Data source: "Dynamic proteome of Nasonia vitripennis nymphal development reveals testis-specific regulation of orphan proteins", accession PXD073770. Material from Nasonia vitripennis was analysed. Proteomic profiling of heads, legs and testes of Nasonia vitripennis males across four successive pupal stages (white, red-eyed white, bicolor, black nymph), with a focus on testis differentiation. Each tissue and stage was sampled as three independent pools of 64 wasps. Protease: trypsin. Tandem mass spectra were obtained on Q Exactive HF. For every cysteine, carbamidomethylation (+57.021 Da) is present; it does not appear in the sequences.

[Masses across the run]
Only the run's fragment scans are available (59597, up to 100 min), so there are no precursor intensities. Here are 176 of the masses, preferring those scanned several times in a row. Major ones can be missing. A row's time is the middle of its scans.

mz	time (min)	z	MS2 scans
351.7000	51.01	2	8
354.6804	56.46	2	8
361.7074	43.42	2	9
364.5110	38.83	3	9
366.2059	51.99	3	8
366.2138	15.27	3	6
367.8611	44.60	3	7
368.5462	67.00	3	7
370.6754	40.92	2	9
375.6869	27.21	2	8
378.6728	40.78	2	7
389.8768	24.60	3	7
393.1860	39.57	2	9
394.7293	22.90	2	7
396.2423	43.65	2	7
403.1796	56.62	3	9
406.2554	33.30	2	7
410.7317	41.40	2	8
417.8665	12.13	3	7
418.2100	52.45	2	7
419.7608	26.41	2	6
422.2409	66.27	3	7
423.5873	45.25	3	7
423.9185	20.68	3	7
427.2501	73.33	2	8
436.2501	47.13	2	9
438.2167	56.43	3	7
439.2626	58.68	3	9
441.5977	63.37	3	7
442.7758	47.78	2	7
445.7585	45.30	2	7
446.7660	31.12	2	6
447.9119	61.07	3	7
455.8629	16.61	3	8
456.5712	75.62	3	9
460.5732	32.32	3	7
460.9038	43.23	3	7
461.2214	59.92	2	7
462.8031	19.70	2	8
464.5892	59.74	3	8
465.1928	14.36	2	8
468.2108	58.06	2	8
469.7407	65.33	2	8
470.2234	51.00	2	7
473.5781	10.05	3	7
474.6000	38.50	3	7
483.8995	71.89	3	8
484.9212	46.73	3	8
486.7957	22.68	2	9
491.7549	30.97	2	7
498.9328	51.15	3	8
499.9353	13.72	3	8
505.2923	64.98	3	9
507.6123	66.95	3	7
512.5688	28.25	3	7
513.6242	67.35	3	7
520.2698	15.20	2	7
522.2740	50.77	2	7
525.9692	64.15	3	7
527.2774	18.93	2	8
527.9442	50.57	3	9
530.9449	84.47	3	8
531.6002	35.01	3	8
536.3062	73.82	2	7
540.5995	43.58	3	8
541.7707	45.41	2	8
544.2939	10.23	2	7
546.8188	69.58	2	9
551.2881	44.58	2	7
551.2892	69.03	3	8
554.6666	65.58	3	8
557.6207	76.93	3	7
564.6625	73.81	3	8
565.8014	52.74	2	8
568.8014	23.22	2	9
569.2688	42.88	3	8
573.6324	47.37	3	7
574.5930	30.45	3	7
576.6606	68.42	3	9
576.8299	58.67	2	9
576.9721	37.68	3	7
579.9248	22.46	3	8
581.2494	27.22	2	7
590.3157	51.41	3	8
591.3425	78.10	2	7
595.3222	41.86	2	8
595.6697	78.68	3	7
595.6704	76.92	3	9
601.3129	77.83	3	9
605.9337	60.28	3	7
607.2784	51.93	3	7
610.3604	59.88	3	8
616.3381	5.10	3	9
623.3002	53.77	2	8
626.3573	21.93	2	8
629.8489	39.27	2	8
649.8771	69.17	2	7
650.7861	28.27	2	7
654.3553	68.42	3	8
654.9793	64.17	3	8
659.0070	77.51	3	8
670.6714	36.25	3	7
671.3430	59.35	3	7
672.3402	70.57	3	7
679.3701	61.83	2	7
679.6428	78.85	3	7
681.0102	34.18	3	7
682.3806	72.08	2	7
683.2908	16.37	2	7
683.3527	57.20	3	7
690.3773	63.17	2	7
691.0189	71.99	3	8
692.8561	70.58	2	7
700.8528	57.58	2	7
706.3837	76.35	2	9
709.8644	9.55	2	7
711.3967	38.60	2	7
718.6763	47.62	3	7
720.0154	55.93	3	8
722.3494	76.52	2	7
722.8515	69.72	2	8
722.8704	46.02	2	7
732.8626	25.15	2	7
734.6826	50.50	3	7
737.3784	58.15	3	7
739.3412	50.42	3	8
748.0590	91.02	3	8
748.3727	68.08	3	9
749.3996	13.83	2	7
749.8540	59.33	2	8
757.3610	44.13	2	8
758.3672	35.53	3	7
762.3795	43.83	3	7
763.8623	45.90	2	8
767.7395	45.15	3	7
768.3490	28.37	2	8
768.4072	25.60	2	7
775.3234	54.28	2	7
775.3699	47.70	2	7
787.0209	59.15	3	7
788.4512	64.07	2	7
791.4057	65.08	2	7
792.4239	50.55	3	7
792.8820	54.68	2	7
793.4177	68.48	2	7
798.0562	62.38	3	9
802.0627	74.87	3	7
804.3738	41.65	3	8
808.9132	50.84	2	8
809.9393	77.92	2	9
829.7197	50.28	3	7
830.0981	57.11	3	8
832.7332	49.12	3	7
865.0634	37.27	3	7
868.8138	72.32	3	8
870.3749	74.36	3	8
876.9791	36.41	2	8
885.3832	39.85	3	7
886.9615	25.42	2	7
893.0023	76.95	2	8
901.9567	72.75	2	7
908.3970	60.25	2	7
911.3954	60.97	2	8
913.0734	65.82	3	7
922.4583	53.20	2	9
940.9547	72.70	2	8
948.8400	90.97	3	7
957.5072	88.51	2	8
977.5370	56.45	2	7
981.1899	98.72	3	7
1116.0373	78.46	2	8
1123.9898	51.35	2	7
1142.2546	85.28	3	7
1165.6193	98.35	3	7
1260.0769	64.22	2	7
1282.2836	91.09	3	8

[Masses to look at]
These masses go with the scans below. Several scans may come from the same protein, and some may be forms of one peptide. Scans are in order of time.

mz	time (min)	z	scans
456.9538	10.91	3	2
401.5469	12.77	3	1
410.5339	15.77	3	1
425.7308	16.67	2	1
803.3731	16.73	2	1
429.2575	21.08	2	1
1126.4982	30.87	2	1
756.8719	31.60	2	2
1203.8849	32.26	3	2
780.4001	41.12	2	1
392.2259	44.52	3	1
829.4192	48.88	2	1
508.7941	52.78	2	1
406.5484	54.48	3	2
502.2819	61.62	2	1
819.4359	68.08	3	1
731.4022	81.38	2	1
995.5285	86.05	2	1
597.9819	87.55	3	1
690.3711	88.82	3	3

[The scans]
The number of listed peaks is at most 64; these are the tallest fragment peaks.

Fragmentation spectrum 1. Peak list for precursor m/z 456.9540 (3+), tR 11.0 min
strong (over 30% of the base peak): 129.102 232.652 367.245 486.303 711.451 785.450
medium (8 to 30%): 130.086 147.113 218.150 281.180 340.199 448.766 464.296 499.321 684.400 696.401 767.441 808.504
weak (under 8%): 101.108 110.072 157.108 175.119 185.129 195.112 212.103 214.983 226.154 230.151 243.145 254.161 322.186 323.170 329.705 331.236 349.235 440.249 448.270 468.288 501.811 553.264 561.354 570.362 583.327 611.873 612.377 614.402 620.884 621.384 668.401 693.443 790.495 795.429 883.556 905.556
Ion assignments:
- 147.113: y1 +K
- 486.303: y4 +PNK
- 614.402: y5 +K
- 711.451: y6 +P
- 808.504: y7 +P
- 905.556: y8 +P
- 501.811: y9++ +P
- 254.161: b2 +RP
- 367.245: b3 +L
- 464.296: b4 +P
- 232.652: b4++
- 561.354: b5 +P
- 281.180: b5++
- 329.705: b6++ +P
- 883.556: b8 +PK
- 611.873: b11++ +PNK
- 129.102: y1-H2O
- 130.086: y1-NH3
- 349.235: b3-H2O
- 175.119: b3-H2O++
- 195.112: internal PP
- 212.103: internal PN
- 226.154: internal PK
- 243.145: internal NK
- 340.199: internal KPN
- 101.108: imm. K
Interpretation: RPLPPPPKPNKK [99%]
Protein: TROVE domain-containing protein (100120795, A0A7M7G5R2)

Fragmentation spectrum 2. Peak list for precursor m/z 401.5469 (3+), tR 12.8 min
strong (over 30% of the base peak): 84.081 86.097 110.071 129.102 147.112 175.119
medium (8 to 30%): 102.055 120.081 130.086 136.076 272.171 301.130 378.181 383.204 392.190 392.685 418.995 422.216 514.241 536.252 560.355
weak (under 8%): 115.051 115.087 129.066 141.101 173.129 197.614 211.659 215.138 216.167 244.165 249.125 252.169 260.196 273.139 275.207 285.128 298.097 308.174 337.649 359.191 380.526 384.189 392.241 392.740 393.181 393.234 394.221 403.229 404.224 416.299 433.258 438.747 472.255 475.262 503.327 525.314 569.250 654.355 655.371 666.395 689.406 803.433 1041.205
Ion assignments:
- 147.112: y1 +K
- 416.299: y3 +LR
- 503.327: y4 +S
- 252.169: y4++
- 560.355: y5 +G
- 689.406: y6 +E
- 803.433: y7 +N
- 301.130: b2 +HY
- 514.241: b4 +VN
- 129.102: y1-H2O
- 130.086: y1-NH3
- 272.171: y5-NH3++
- 273.139: a2
- 84.081: imm. K-NH3
- 86.097: imm. L/I
- 102.055: imm. E
- 110.071: imm. H
- 136.076: imm. Y
Interpretation: HYVNEGSLRK [98%]
Protein: C2H2-type domain-containing protein (A0A7M7J4F8)

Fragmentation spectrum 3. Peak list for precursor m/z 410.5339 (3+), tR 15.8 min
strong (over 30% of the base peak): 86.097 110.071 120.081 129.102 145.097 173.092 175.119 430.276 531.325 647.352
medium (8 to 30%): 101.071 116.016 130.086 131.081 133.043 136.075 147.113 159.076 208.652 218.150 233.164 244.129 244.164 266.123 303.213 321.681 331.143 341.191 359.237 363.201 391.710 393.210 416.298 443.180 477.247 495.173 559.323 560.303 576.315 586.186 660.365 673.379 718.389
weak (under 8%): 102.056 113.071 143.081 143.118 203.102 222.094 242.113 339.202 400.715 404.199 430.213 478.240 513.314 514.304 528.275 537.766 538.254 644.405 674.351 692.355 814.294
Ion assignments:
- 175.119: y1 +R
- 303.213: y2 +K
- 416.298: y3 +L
- 208.652: y3++
- 531.325: y4 +D
- 644.405: y5 +I
- 266.123: b2 +HQ
- 586.186: b4 +CC
- 814.294: b6 +ID
- 513.314: y4-H2O
- 537.766: y8-H2O++
- 538.254: y8-NH3++
- 86.097: imm. L/I
- 101.071: imm. Q
- 110.071: imm. H
- 133.043: imm. C(cam)
Interpretation: HQCCIDLKR [99%]
Protein: Protein DDI1 homolog 2 (A0A7M7PUV2)

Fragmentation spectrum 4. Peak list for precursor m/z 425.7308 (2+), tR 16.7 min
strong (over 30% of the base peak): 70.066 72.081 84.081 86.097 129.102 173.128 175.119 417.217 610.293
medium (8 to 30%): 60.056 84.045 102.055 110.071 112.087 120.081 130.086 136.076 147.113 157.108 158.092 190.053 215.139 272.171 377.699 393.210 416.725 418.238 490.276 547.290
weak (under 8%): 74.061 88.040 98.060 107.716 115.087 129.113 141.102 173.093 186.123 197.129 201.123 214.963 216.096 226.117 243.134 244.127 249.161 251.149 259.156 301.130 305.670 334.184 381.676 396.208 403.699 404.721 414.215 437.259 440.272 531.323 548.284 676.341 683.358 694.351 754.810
Ion assignments:
- 175.119: y1 +R
- 694.351: y6
- 490.276: b4
- 676.341: b6 +AD
- 157.108: y1-H2O
- 158.092: y1-NH3
- 129.113: a1
- 416.725: parent-H2O++
- 417.217: parent-NH3++
- 72.081: imm. V
- 88.040: imm. D
- 112.087: imm. R-NH3
- 120.081: imm. F
Interpretation: RFSVADR [45%] or RFSVGER [15%] or RSFVGER [5%]
Another sequence also explains some of the peaks.

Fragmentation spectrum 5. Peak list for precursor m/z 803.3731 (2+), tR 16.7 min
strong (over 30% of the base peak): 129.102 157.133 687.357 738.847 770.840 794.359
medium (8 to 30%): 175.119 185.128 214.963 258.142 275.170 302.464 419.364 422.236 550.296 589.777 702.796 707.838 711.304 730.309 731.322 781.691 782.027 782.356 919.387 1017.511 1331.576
Ion assignments:
- 275.170: y2 +QK
- 422.236: y3 +F
- 550.296: y4 +Q
- 687.357: y5 +H
- 1017.511: y8 +SKD
- 711.304: y11++ +EDC
- 185.128: b2 +AL
- 919.387: b8
- 1331.576: b11 +HQF
- 730.309: b12++ +Q
- 129.102: y1-H2O
- 258.142: y2-NH3
- 702.796: y11-NH3++
- 157.133: a2
- 794.359: parent-H2O++
Interpretation: ALEDCSKDHQFQK [99%]
Protein: Protein DDI1 homolog 2 (A0A7M7PUV2)

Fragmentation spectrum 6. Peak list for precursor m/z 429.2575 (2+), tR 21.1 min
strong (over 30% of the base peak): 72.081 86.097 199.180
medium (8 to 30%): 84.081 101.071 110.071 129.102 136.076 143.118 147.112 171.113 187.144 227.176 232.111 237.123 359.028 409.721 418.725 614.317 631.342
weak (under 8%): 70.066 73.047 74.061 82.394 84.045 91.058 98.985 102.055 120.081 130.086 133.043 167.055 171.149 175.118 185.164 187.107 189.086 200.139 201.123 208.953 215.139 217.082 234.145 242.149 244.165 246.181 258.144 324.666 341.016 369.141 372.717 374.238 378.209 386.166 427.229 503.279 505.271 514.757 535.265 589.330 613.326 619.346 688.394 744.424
Ion assignments:
- 147.112: y1 +K
- 246.181: y2 +V
- 374.238: y3 +Q
- 503.279: y4 +E
- 631.342: y5 +Q
- 744.424: y6 +L
- 372.717: y6++
- 227.176: b2 +IL
- 129.102: y1-H2O
- 130.086: y1-NH3
- 613.326: y5-H2O
- 614.317: y5-NH3
- 199.180: a2
- 242.149: internal LQ
- 386.166: internal QEQ
- 72.081: imm. V
- 84.045: imm. E-H2O
- 84.081: imm. K-NH3
- 86.097: imm. L/I
- 101.071: imm. Q
- 102.055: imm. E
Interpretation: ILQEQVK [99%]
Protein: Protein DDI1 homolog 2 (A0A7M7PUV2)

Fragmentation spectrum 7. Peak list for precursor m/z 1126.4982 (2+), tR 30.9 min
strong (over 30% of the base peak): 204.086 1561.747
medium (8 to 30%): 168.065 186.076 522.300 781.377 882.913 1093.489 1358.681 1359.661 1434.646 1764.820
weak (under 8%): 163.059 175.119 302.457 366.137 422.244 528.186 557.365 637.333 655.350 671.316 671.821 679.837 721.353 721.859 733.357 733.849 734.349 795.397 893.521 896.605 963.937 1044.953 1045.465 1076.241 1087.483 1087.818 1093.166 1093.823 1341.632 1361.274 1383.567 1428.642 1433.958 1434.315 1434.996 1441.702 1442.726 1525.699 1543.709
Ion assignments: -
Interpretation: no peptide assigned

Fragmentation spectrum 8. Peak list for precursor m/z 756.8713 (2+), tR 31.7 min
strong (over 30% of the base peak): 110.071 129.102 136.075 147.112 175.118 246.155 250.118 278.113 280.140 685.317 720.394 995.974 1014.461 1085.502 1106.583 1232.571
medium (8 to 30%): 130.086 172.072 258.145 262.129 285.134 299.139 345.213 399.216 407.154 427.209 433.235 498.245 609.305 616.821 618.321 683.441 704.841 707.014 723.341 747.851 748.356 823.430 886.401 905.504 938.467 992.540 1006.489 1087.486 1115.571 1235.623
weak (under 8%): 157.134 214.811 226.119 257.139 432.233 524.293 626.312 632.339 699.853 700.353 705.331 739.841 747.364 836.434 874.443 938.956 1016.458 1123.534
Ion assignments:
- 147.112: y1 +K
- 720.394: y6
- 905.504: y8 +GK
- 992.540: y9 +S
- 1106.583: y10 +N
- 1235.623: y11 +E
- 618.321: y11++
- 699.853: y12++ +Y
- 278.113: b2 +NY
- 407.154: b3 +E
- 129.102: y1-H2O
- 130.086: y1-NH3
- 258.145: y2-H2O
- 609.305: y11-H2O++
- 250.118: a2
- 748.356: parent-NH3++
- 136.075: imm. Y
- 700.353: y12++ M+1
Interpretation: NYENSGKPLSFEK [99%]
Protein: TROVE domain-containing protein (100120795, A0A7M7G5R2)

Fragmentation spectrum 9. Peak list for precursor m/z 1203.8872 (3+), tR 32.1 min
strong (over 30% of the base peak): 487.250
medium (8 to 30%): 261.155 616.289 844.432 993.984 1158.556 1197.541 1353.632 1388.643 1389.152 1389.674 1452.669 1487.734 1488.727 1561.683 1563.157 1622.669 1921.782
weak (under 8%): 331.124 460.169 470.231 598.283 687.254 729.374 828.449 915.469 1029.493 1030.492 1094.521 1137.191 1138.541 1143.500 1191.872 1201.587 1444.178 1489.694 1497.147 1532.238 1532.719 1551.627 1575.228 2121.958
Ion assignments:
- 261.155: y2 +NK
- 487.250: y4 +PE
- 616.289: y5 +E
- 729.374: y6 +I
- 828.449: y7 +V
- 915.469: y8 +S
- 1158.556: y10 +NE
- 1487.734: y13 +SNK
- 844.432: y15++ +SI
- 993.984: y18++ +PSD
- 1029.493: y19++ +A
- 1201.587: y22++ +KSE
- 1388.643: y26++
- 1452.669: y28++ +GA
- 1575.228: y31++ +SSA
- 331.124: b3 +SNE
- 460.169: b4 +E
- 1551.627: b16
- 1622.669: b17 +A
- 1921.782: b20 +PSD
- 1497.147: b30++
- 1561.683: b31++ +E
- 470.231: y4-NH3
- 598.283: y5-H2O
- 1444.178: y28-NH3++
- 687.254: b7-H2O
- 1197.541: parent-H2O+++
- 1389.152: y26++ M+1
- 1488.727: y13 M+1
Interpretation: SNEESSAGAASTDKSEAPSDSISNKNESVIEPENK via the M+1 peak [90%]
Protein: PWWP domain-containing protein (A0A7M7R188)

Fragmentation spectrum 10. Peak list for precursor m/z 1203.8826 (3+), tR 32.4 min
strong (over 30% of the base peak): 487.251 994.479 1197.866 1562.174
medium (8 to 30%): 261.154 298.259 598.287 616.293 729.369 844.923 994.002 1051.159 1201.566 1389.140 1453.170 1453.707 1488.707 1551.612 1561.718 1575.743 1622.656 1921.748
Ion assignments:
- 261.154: y2 +NK
- 487.251: y4 +PE
- 616.293: y5 +E
- 729.369: y6 +I
- 1488.707: y13
- 844.923: y15++ +SI
- 994.479: y18++ +PSD
- 1389.140: y26++
- 1453.170: y28++ +GA
- 1575.743: y31++ +SSA
- 1551.612: b16
- 1622.656: b17 +A
- 1921.748: b20 +PSD
- 1562.174: b31++
- 598.287: y5-H2O
- 1197.866: parent-H2O+++
Interpretation: SNEESSAGAASTDKSEAPSDSISNKN[+0.9840]ESVIEPENK [45%] or SNEESSAGAASTDKSEAPSDSISN[+0.9840]KNESVIEPENK [40%]
The site of the modification is ambiguous.
Protein: PWWP domain-containing protein (A0A7M7R188)

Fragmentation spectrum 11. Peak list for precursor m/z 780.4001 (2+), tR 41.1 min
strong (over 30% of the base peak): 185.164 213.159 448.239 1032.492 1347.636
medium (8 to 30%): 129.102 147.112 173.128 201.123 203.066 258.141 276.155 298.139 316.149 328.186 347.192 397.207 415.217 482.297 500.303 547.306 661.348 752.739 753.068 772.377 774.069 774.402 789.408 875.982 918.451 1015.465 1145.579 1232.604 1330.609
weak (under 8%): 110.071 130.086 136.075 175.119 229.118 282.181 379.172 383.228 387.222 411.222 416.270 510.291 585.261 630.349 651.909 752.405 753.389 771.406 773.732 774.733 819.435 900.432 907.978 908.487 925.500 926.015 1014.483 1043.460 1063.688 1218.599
Ion assignments:
- 147.112: y1 +K
- 276.155: y2 +E
- 347.192: y3 +A
- 448.239: y4 +T
- 547.306: y5 +V
- 661.348: y6 +N
- 789.408: y7 +Q
- 918.451: y8 +E
- 1032.492: y9 +N
- 1145.579: y10 +I
- 1232.604: y11 +S
- 1347.636: y12 +D
- 213.159: b2 +VL
- 328.186: b3 +D
- 415.217: b4 +S
- 129.102: y1-H2O
- 130.086: y1-NH3
- 772.377: y7-NH3
- 900.432: y8-H2O
- 1014.483: y9-H2O
- 1015.465: y9-NH3
- 1330.609: y12-NH3
- 397.207: b4-H2O
- 510.291: b5-H2O
- 185.164: a2
- 387.222: a4
- 173.128: internal SI-CO
- 201.123: internal SI
- 203.066: internal DS
- 229.118: internal LD
- 298.139: internal LDS-H2O
- 316.149: internal LDS
Interpretation: VLDSINEQNVTAEK [99%]
Protein: TROVE domain-containing protein (100120795, A0A7M7G5R2)

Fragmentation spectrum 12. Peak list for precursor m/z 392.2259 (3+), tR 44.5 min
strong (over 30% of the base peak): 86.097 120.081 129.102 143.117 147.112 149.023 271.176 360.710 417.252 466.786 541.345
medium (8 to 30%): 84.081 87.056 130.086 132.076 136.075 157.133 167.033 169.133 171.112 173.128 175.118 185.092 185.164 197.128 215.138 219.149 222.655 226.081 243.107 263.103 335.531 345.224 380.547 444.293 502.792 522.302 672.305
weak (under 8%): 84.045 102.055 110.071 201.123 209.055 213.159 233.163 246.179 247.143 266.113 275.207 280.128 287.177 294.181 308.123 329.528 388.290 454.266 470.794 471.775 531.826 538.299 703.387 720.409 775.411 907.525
Ion assignments:
- 175.118: y1 +R
- 222.655: y3++ +LR
- 287.177: y4++ +E
- 720.409: y5 +F
- 360.710: y5++
- 417.252: y6++ +I
- 466.786: y7++ +V
- 243.107: b2 +NQ
- 703.387: y5-NH3
- 522.302: y8-NH3++
- 226.081: b2-NH3
- 87.056: a1
- 84.045: imm. E-H2O
- 86.097: imm. L/I
- 102.055: imm. E
- 120.081: imm. F
Interpretation: NQVIFELRR [90%]
Protein: Protein DDI1 homolog 2 (A0A7M7PUV2)

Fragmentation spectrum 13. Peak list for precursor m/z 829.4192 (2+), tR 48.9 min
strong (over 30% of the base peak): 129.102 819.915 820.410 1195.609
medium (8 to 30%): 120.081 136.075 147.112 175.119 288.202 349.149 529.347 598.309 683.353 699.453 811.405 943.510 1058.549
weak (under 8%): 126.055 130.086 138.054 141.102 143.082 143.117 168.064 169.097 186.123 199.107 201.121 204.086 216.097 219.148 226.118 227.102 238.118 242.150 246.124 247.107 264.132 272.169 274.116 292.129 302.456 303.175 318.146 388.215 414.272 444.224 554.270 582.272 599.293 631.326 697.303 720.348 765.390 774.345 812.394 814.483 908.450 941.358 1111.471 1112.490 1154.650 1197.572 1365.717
Ion assignments:
- 175.119: y1 +R
- 303.175: y2 +Q
- 529.347: y4 +IL
- 699.453: y6 +AV
- 814.483: y7 +D
- 943.510: y8 +E
- 1058.549: y9 +D
- 1195.609: y10 +H
- 598.309: y10++
- 1365.717: y12 +GI
- 683.353: y12++
- 292.129: b2 +QY
- 349.149: b3 +G
- 599.293: b5 +IH
- 274.116: b2-H2O
- 444.224: b4-H2O
- 582.272: b5-NH3
- 697.303: b6-NH3
- 941.358: b8-NH3
- 1111.471: b10-NH3
- 264.132: a2
- 819.915: parent-H2O++
- 820.410: parent-NH3++
- 242.150: internal LQ
- 136.075: imm. Y
Interpretation: QYGIHDEDAVILQR via the M+1 peak [99%]
Protein: Protein DDI1 homolog 2 (A0A7M7PUV2)

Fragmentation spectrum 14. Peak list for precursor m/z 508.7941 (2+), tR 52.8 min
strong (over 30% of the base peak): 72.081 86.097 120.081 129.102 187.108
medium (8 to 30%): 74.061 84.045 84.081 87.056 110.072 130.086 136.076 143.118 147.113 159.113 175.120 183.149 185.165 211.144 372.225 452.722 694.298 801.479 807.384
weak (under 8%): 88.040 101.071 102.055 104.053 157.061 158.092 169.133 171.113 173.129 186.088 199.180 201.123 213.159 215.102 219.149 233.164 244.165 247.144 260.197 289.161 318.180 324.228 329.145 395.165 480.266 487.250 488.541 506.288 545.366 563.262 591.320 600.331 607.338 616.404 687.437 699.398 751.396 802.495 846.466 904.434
Ion assignments:
- 147.113: y1 +K
- 372.225: y3 +PQ
- 487.250: y4 +D
- 600.331: y5 +I
- 699.398: y6 +V
- 846.466: y7 +F
- 171.113: b2 +AV
- 318.180: b3 +F
- 129.102: y1-H2O
- 130.086: y1-NH3
- 143.118: a2
- 72.081: imm. V
- 84.045: imm. Q-NH3
- 84.081: imm. K-NH3
- 86.097: imm. L/I
- 88.040: imm. D
- 101.071: imm. Q
- 120.081: imm. F
Interpretation: AVFVIDPQK [99%]
Protein: 1-Cys peroxiredoxin (100117827, A0A7M7H1T5)

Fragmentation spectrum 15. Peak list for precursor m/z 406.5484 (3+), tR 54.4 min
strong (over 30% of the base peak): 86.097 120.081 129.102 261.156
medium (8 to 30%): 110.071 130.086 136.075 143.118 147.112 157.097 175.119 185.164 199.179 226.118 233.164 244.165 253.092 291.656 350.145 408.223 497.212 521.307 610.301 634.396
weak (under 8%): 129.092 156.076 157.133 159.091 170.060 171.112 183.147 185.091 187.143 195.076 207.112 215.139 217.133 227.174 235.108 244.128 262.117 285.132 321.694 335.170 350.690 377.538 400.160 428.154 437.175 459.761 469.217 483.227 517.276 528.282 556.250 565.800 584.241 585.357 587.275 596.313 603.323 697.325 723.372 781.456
Ion assignments:
- 147.112: y1 +K
- 261.156: y2 +N
- 408.223: y3 +F
- 521.307: y4 +L
- 634.396: y5 +I
- 781.456: y6 +F
- 459.761: y7++ +H
- 517.276: y8++ +D
- 565.800: y9++ +P
- 377.538: y9+++
- 185.091: b2 +SP
- 437.175: b4 +DH
- 584.241: b5 +F
- 697.325: b6 +I
- 129.102: y1-H2O
- 130.086: y1-NH3
- 244.128: y2-NH3
- 157.097: a2
- 556.250: a5
- 199.179: internal IL-CO
- 227.174: internal IL
- 253.092: internal DH
- 262.117: internal FN
- 285.132: internal HF
- 350.145: internal PDH
- 400.160: internal DHF
- 497.212: internal PDHF
- 86.097: imm. L/I
- 110.071: imm. H
- 120.081: imm. F
Interpretation: SPDHFILFNK [99%]
Protein: TROVE domain-containing protein (100120795, A0A7M7G5R2)

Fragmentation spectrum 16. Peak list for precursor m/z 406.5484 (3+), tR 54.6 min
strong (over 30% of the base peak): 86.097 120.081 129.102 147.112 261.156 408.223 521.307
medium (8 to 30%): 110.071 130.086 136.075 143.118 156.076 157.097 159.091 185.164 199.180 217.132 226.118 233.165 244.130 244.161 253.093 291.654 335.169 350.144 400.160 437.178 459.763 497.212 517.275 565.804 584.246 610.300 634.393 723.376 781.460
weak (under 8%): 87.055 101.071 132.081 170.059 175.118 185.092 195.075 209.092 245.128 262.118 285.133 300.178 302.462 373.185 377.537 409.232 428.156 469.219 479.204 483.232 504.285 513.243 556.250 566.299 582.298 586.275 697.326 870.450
The same precursor as scan 15 and at about the same time. Recurring here: scan 15's y3, y4, y5, y6, y7++, y8++, y9++ and y9+++.
Ion assignments:
- 147.112: y1 +K
- 261.156: y2 +N
- 408.223: y3 +F
- 521.307: y4 +L
- 634.393: y5 +I
- 781.460: y6 +F
- 459.763: y7++ +H
- 517.275: y8++ +D
- 565.804: y9++ +P
- 377.537: y9+++
- 185.092: b2 +SP
- 437.178: b4 +DH
- 584.246: b5 +F
- 697.326: b6 +I
- 129.102: y1-H2O
- 130.086: y1-NH3
- 244.130: y2-NH3
- 504.285: y4-NH3
- 157.097: a2
- 556.250: a5
- 253.093: internal DH
- 262.118: internal FN
- 285.133: internal HF
- 350.144: internal PDH
- 400.160: internal DHF
- 497.212: internal PDHF
- 513.243: internal DHFI
- 610.300: internal PDHFI
- 86.097: imm. L/I
- 87.055: imm. N
- 110.071: imm. H
- 120.081: imm. F
Interpretation: SPDHFILFNK [99%]
Protein: TROVE domain-containing protein (100120795, A0A7M7G5R2)

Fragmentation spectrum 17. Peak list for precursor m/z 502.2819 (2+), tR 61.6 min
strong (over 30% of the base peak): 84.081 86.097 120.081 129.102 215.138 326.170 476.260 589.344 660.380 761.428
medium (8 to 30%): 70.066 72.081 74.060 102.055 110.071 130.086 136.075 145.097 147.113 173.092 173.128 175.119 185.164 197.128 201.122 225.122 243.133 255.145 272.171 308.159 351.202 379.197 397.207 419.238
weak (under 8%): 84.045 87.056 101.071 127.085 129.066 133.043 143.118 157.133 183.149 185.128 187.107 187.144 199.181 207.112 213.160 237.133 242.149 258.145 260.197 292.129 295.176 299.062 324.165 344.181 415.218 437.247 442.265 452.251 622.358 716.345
Ion assignments:
- 175.119: y1 +R
- 272.171: y2 +P
- 419.238: y3 +F
- 476.260: y4 +G
- 589.344: y5 +L
- 295.176: y5++
- 660.380: y6 +A
- 761.428: y7 +T
- 243.133: b2 +EI
- 344.181: b3 +T
- 415.218: b4 +A
- 255.145: y2-NH3
- 225.122: b2-H2O
- 326.170: b3-H2O
- 397.207: b4-H2O
- 102.055: a1
- 215.138: a2
- 145.097: internal TA-CO
- 157.133: internal AL-CO
- 173.092: internal TA
- 185.128: internal AL
- 242.149: internal ALG
- 70.066: imm. P
- 74.060: imm. T
- 84.045: imm. E-H2O
- 86.097: imm. L/I
- 120.081: imm. F
Interpretation: EITALGFPR [99%]
Protein: Protein DDI1 homolog 2 (A0A7M7PUV2)

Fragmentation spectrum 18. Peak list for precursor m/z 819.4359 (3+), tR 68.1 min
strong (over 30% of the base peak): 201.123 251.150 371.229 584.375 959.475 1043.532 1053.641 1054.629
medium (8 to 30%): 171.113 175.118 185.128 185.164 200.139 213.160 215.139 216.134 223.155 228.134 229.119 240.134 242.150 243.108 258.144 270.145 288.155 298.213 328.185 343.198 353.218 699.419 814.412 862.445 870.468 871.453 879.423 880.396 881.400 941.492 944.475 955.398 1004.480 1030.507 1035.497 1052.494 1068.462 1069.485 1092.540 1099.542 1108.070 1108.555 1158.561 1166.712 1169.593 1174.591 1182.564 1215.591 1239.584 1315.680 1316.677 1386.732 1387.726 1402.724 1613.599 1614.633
Ion assignments:
- 959.475: y8
- 1174.591: y10 +SK
- 1402.724: y12 +DL
- 944.475: y17++
- 1043.532: y19++ +PT
- 1108.070: y20++ +E
- 371.229: b3 +KLE
- 870.468: b8
- 941.492: b9 +A
- 1169.593: b11 +ID
- 258.144: y2-NH3
- 1099.542: y20-NH3++
- 353.218: b3-H2O
- 270.145: internal TSV-H2O
- 288.155: internal TSV
Interpretation: KLEPTSVDAIDLSKPMQWAAQK [90%]
Protein: TROVE domain-containing protein (100120795, A0A7M7G5R2)

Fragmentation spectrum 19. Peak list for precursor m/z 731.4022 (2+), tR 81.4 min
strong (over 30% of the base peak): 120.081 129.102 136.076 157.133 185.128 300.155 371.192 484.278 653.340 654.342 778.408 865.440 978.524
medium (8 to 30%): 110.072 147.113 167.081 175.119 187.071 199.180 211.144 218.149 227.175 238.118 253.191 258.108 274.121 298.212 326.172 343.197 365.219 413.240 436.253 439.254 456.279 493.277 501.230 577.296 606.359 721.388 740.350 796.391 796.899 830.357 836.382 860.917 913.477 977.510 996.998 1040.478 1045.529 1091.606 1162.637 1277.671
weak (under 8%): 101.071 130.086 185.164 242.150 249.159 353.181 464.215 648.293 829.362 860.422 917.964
Ion assignments:
- 147.113: y1 +K
- 218.149: y2 +A
- 365.219: y3 +F
- 436.253: y4 +A
- 493.277: y5 +G
- 606.359: y6 +L
- 721.388: y7 +D
- 778.408: y8 +G
- 865.440: y9 +S
- 978.524: y10 +L
- 1091.606: y11 +L
- 1162.637: y12 +A
- 1277.671: y13 +D
- 185.128: b2 +LA
- 300.155: b3 +D
- 371.192: b4 +A
- 484.278: b5 +L
- 129.102: y1-H2O
- 130.086: y1-NH3
- 353.181: b4-H2O
- 157.133: a2
- 343.197: a4
- 456.279: a5
- 187.071: internal AD
- 199.180: internal LL-CO
- 227.175: internal LL
- 242.150: internal LGA
- 258.108: internal ADA
- 298.212: internal ALL
- 413.240: internal DALL
- 120.081: imm. F
Interpretation: LADALLSGDLGAFAK [99%]
Protein: Protein DDI1 homolog 2 (A0A7M7PUV2)

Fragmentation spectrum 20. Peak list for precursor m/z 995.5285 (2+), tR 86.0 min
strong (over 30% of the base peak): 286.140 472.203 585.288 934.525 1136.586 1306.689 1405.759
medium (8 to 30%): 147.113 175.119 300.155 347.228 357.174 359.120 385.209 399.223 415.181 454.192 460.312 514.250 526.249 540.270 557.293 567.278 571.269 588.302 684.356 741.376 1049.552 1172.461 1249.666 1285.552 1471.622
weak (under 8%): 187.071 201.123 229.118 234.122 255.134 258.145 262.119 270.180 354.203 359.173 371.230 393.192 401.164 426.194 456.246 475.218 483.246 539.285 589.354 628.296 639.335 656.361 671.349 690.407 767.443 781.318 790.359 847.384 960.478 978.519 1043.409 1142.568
Ion assignments:
- 147.113: y1 +K
- 347.228: y3 +TV
- 460.312: y4 +I
- 589.354: y5 +E
- 690.407: y6 +T
- 934.525: y8 +PF
- 1049.552: y9 +D
- 1136.586: y10 +S
- 1249.666: y11 +I
- 1306.689: y12 +G
- 1405.759: y13 +V
- 187.071: b2 +AD
- 300.155: b3 +I
- 415.181: b4 +D
- 472.203: b5 +G
- 585.288: b6 +L
- 684.356: b7 +V
- 741.376: b8 +G
- 454.192: b5-H2O
- 567.278: b6-H2O
- 557.293: a6
- 656.361: a7
- 201.123: internal IS
- 229.118: internal DI
- 258.145: internal GIS
- 270.180: internal GLV
- 286.140: internal IDG
- 385.209: internal DGLV
- 399.223: internal IDGL
- 401.164: internal DIDG
- 475.218: internal PFTE
- 588.302: internal PFTEI
Interpretation: ADIDGLVGISDPFTEITVK [90%]
Protein: Protein DDI1 homolog 2 (A0A7M7PUV2)

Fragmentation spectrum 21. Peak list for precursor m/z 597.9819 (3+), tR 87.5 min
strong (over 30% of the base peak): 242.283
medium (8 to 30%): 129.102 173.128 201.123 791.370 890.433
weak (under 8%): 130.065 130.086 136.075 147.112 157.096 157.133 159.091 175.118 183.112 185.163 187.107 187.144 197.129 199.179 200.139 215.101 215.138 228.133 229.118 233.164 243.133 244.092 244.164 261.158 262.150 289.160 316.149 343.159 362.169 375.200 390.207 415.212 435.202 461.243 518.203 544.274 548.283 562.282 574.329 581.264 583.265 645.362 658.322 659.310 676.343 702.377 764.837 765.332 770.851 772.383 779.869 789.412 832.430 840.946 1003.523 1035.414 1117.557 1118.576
Ion assignments:
- 147.112: y1 +K
- 435.202: y3 +CQ
- 548.283: y4 +I
- 676.343: y5 +Q
- 791.370: y6 +D
- 890.433: y7 +V
- 1003.523: y8 +I
- 1117.557: y9 +N
- 201.123: b2 +SI
- 316.149: b3 +D
- 415.212: b4 +V
- 562.282: b5 +F
- 789.412: b7 +IN
- 129.102: y1-H2O
- 130.086: y1-NH3
- 659.310: y5-NH3
- 183.112: b2-H2O
- 544.274: b5-H2O
- 772.383: b7-NH3
- 173.128: a2
- 343.159: internal VDQ
- 362.169: internal DVF
- 375.200: internal FIN
Interpretation: SIDVFINIVDQICQK [99%]
Protein: TROVE domain-containing protein (100120795, A0A7M7G5R2)

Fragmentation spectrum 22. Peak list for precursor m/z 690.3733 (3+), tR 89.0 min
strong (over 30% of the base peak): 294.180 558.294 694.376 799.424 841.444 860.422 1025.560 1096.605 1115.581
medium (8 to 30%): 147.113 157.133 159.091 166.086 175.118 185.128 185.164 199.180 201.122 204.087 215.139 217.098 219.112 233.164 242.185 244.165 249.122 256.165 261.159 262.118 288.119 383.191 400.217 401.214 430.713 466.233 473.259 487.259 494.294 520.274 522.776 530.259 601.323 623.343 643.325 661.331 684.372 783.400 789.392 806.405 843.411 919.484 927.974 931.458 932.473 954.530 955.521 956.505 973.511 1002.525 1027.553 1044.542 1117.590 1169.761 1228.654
Ion assignments:
- 166.086: y1 +F
- 294.180: y2 +K
- 494.294: y4 +SL
- 623.343: y5 +E
- 694.376: y6 +A
- 841.444: y7 +F
- 954.530: y8 +L
- 1025.560: y9 +A
- 1096.605: y10 +A
- 262.118: b2 +FN
- 661.331: b6
- 789.392: b7 +Q
- 860.422: b8 +A
- 430.713: b8++
- 973.511: b9 +I
- 487.259: b9++
- 1044.542: b10 +A
- 522.776: b10++
- 1115.581: b11 +A
- 558.294: b11++
- 1228.654: b12 +L
- 643.325: b6-H2O
- 843.411: b8-NH3
- 684.372: parent-H2O+++
- 157.133: internal AI-CO
- 185.128: internal AI
- 201.122: internal SL
- 219.112: internal FA
- 233.164: internal LF-CO
- 242.185: internal LK
- 256.165: internal AIA
- 261.159: internal LF
- 288.119: internal AES
- 400.217: internal GDKV
Interpretation: FNGDKVQAIAALFAESLKF [99%]
Protein: Protein DDI1 homolog 2 (A0A7M7PUV2)

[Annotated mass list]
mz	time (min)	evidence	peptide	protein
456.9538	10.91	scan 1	RPLPPPPKPNKK	TROVE domain-containing protein (A0A7M7G5R2)
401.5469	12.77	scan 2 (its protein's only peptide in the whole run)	HYVNEGSLRK	C2H2-type domain-containing protein (A0A7M7J4F8) (rests on one peptide)
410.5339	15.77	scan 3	HQCCIDLKR	Protein DDI1 homolog 2 (A0A7M7PUV2)
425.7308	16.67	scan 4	RFSVADR (only a guess)	-
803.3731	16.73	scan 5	ALEDCSKDHQFQK	Protein DDI1 homolog 2 (A0A7M7PUV2)
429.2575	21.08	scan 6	ILQEQVK	Protein DDI1 homolog 2 (A0A7M7PUV2)
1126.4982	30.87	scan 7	unknown	-
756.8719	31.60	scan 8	NYENSGKPLSFEK	TROVE domain-containing protein (A0A7M7G5R2)
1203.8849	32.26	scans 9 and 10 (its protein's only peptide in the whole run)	SNEESSAGAASTDKSEAPSDSISNKNESVIEPENK via the M+1 peak	PWWP domain-containing protein (A0A7M7R188) (rests on one peptide)
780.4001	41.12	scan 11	VLDSINEQNVTAEK	TROVE domain-containing protein (A0A7M7G5R2)
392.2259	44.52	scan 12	NQVIFELRR	Protein DDI1 homolog 2 (A0A7M7PUV2)
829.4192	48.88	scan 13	QYGIHDEDAVILQR via the M+1 peak	Protein DDI1 homolog 2 (A0A7M7PUV2)
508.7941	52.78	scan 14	AVFVIDPQK	1-Cys peroxiredoxin (A0A7M7H1T5)
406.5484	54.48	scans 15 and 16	SPDHFILFNK	TROVE domain-containing protein (A0A7M7G5R2)
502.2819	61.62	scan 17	EITALGFPR	Protein DDI1 homolog 2 (A0A7M7PUV2)
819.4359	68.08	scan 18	KLEPTSVDAIDLSKPMQWAAQK	TROVE domain-containing protein (A0A7M7G5R2)
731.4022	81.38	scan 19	LADALLSGDLGAFAK	Protein DDI1 homolog 2 (A0A7M7PUV2)
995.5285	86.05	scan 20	ADIDGLVGISDPFTEITVK	Protein DDI1 homolog 2 (A0A7M7PUV2)
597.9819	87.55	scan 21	SIDVFINIVDQICQK	TROVE domain-containing protein (A0A7M7G5R2)
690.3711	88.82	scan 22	FNGDKVQAIAALFAESLKF	Protein DDI1 homolog 2 (A0A7M7PUV2)

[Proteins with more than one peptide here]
- Scans 1, 8, 11, 15, 16, 18 and 21: 6 peptides of TROVE domain-containing protein (100120795, A0A7M7G5R2). These scans cover residues 125-134, 313-326, 338-350, 359-370, 461-482 and 485-499 of its 563 residues.
- Scans 3, 5, 6, 12, 13, 17, 19, 20 and 22: 9 peptides of Protein DDI1 homolog 2 (A0A7M7PUV2). These scans cover residues 61-74, 151-172, 322-330, 372-384 and 403-458 of its 458 residues.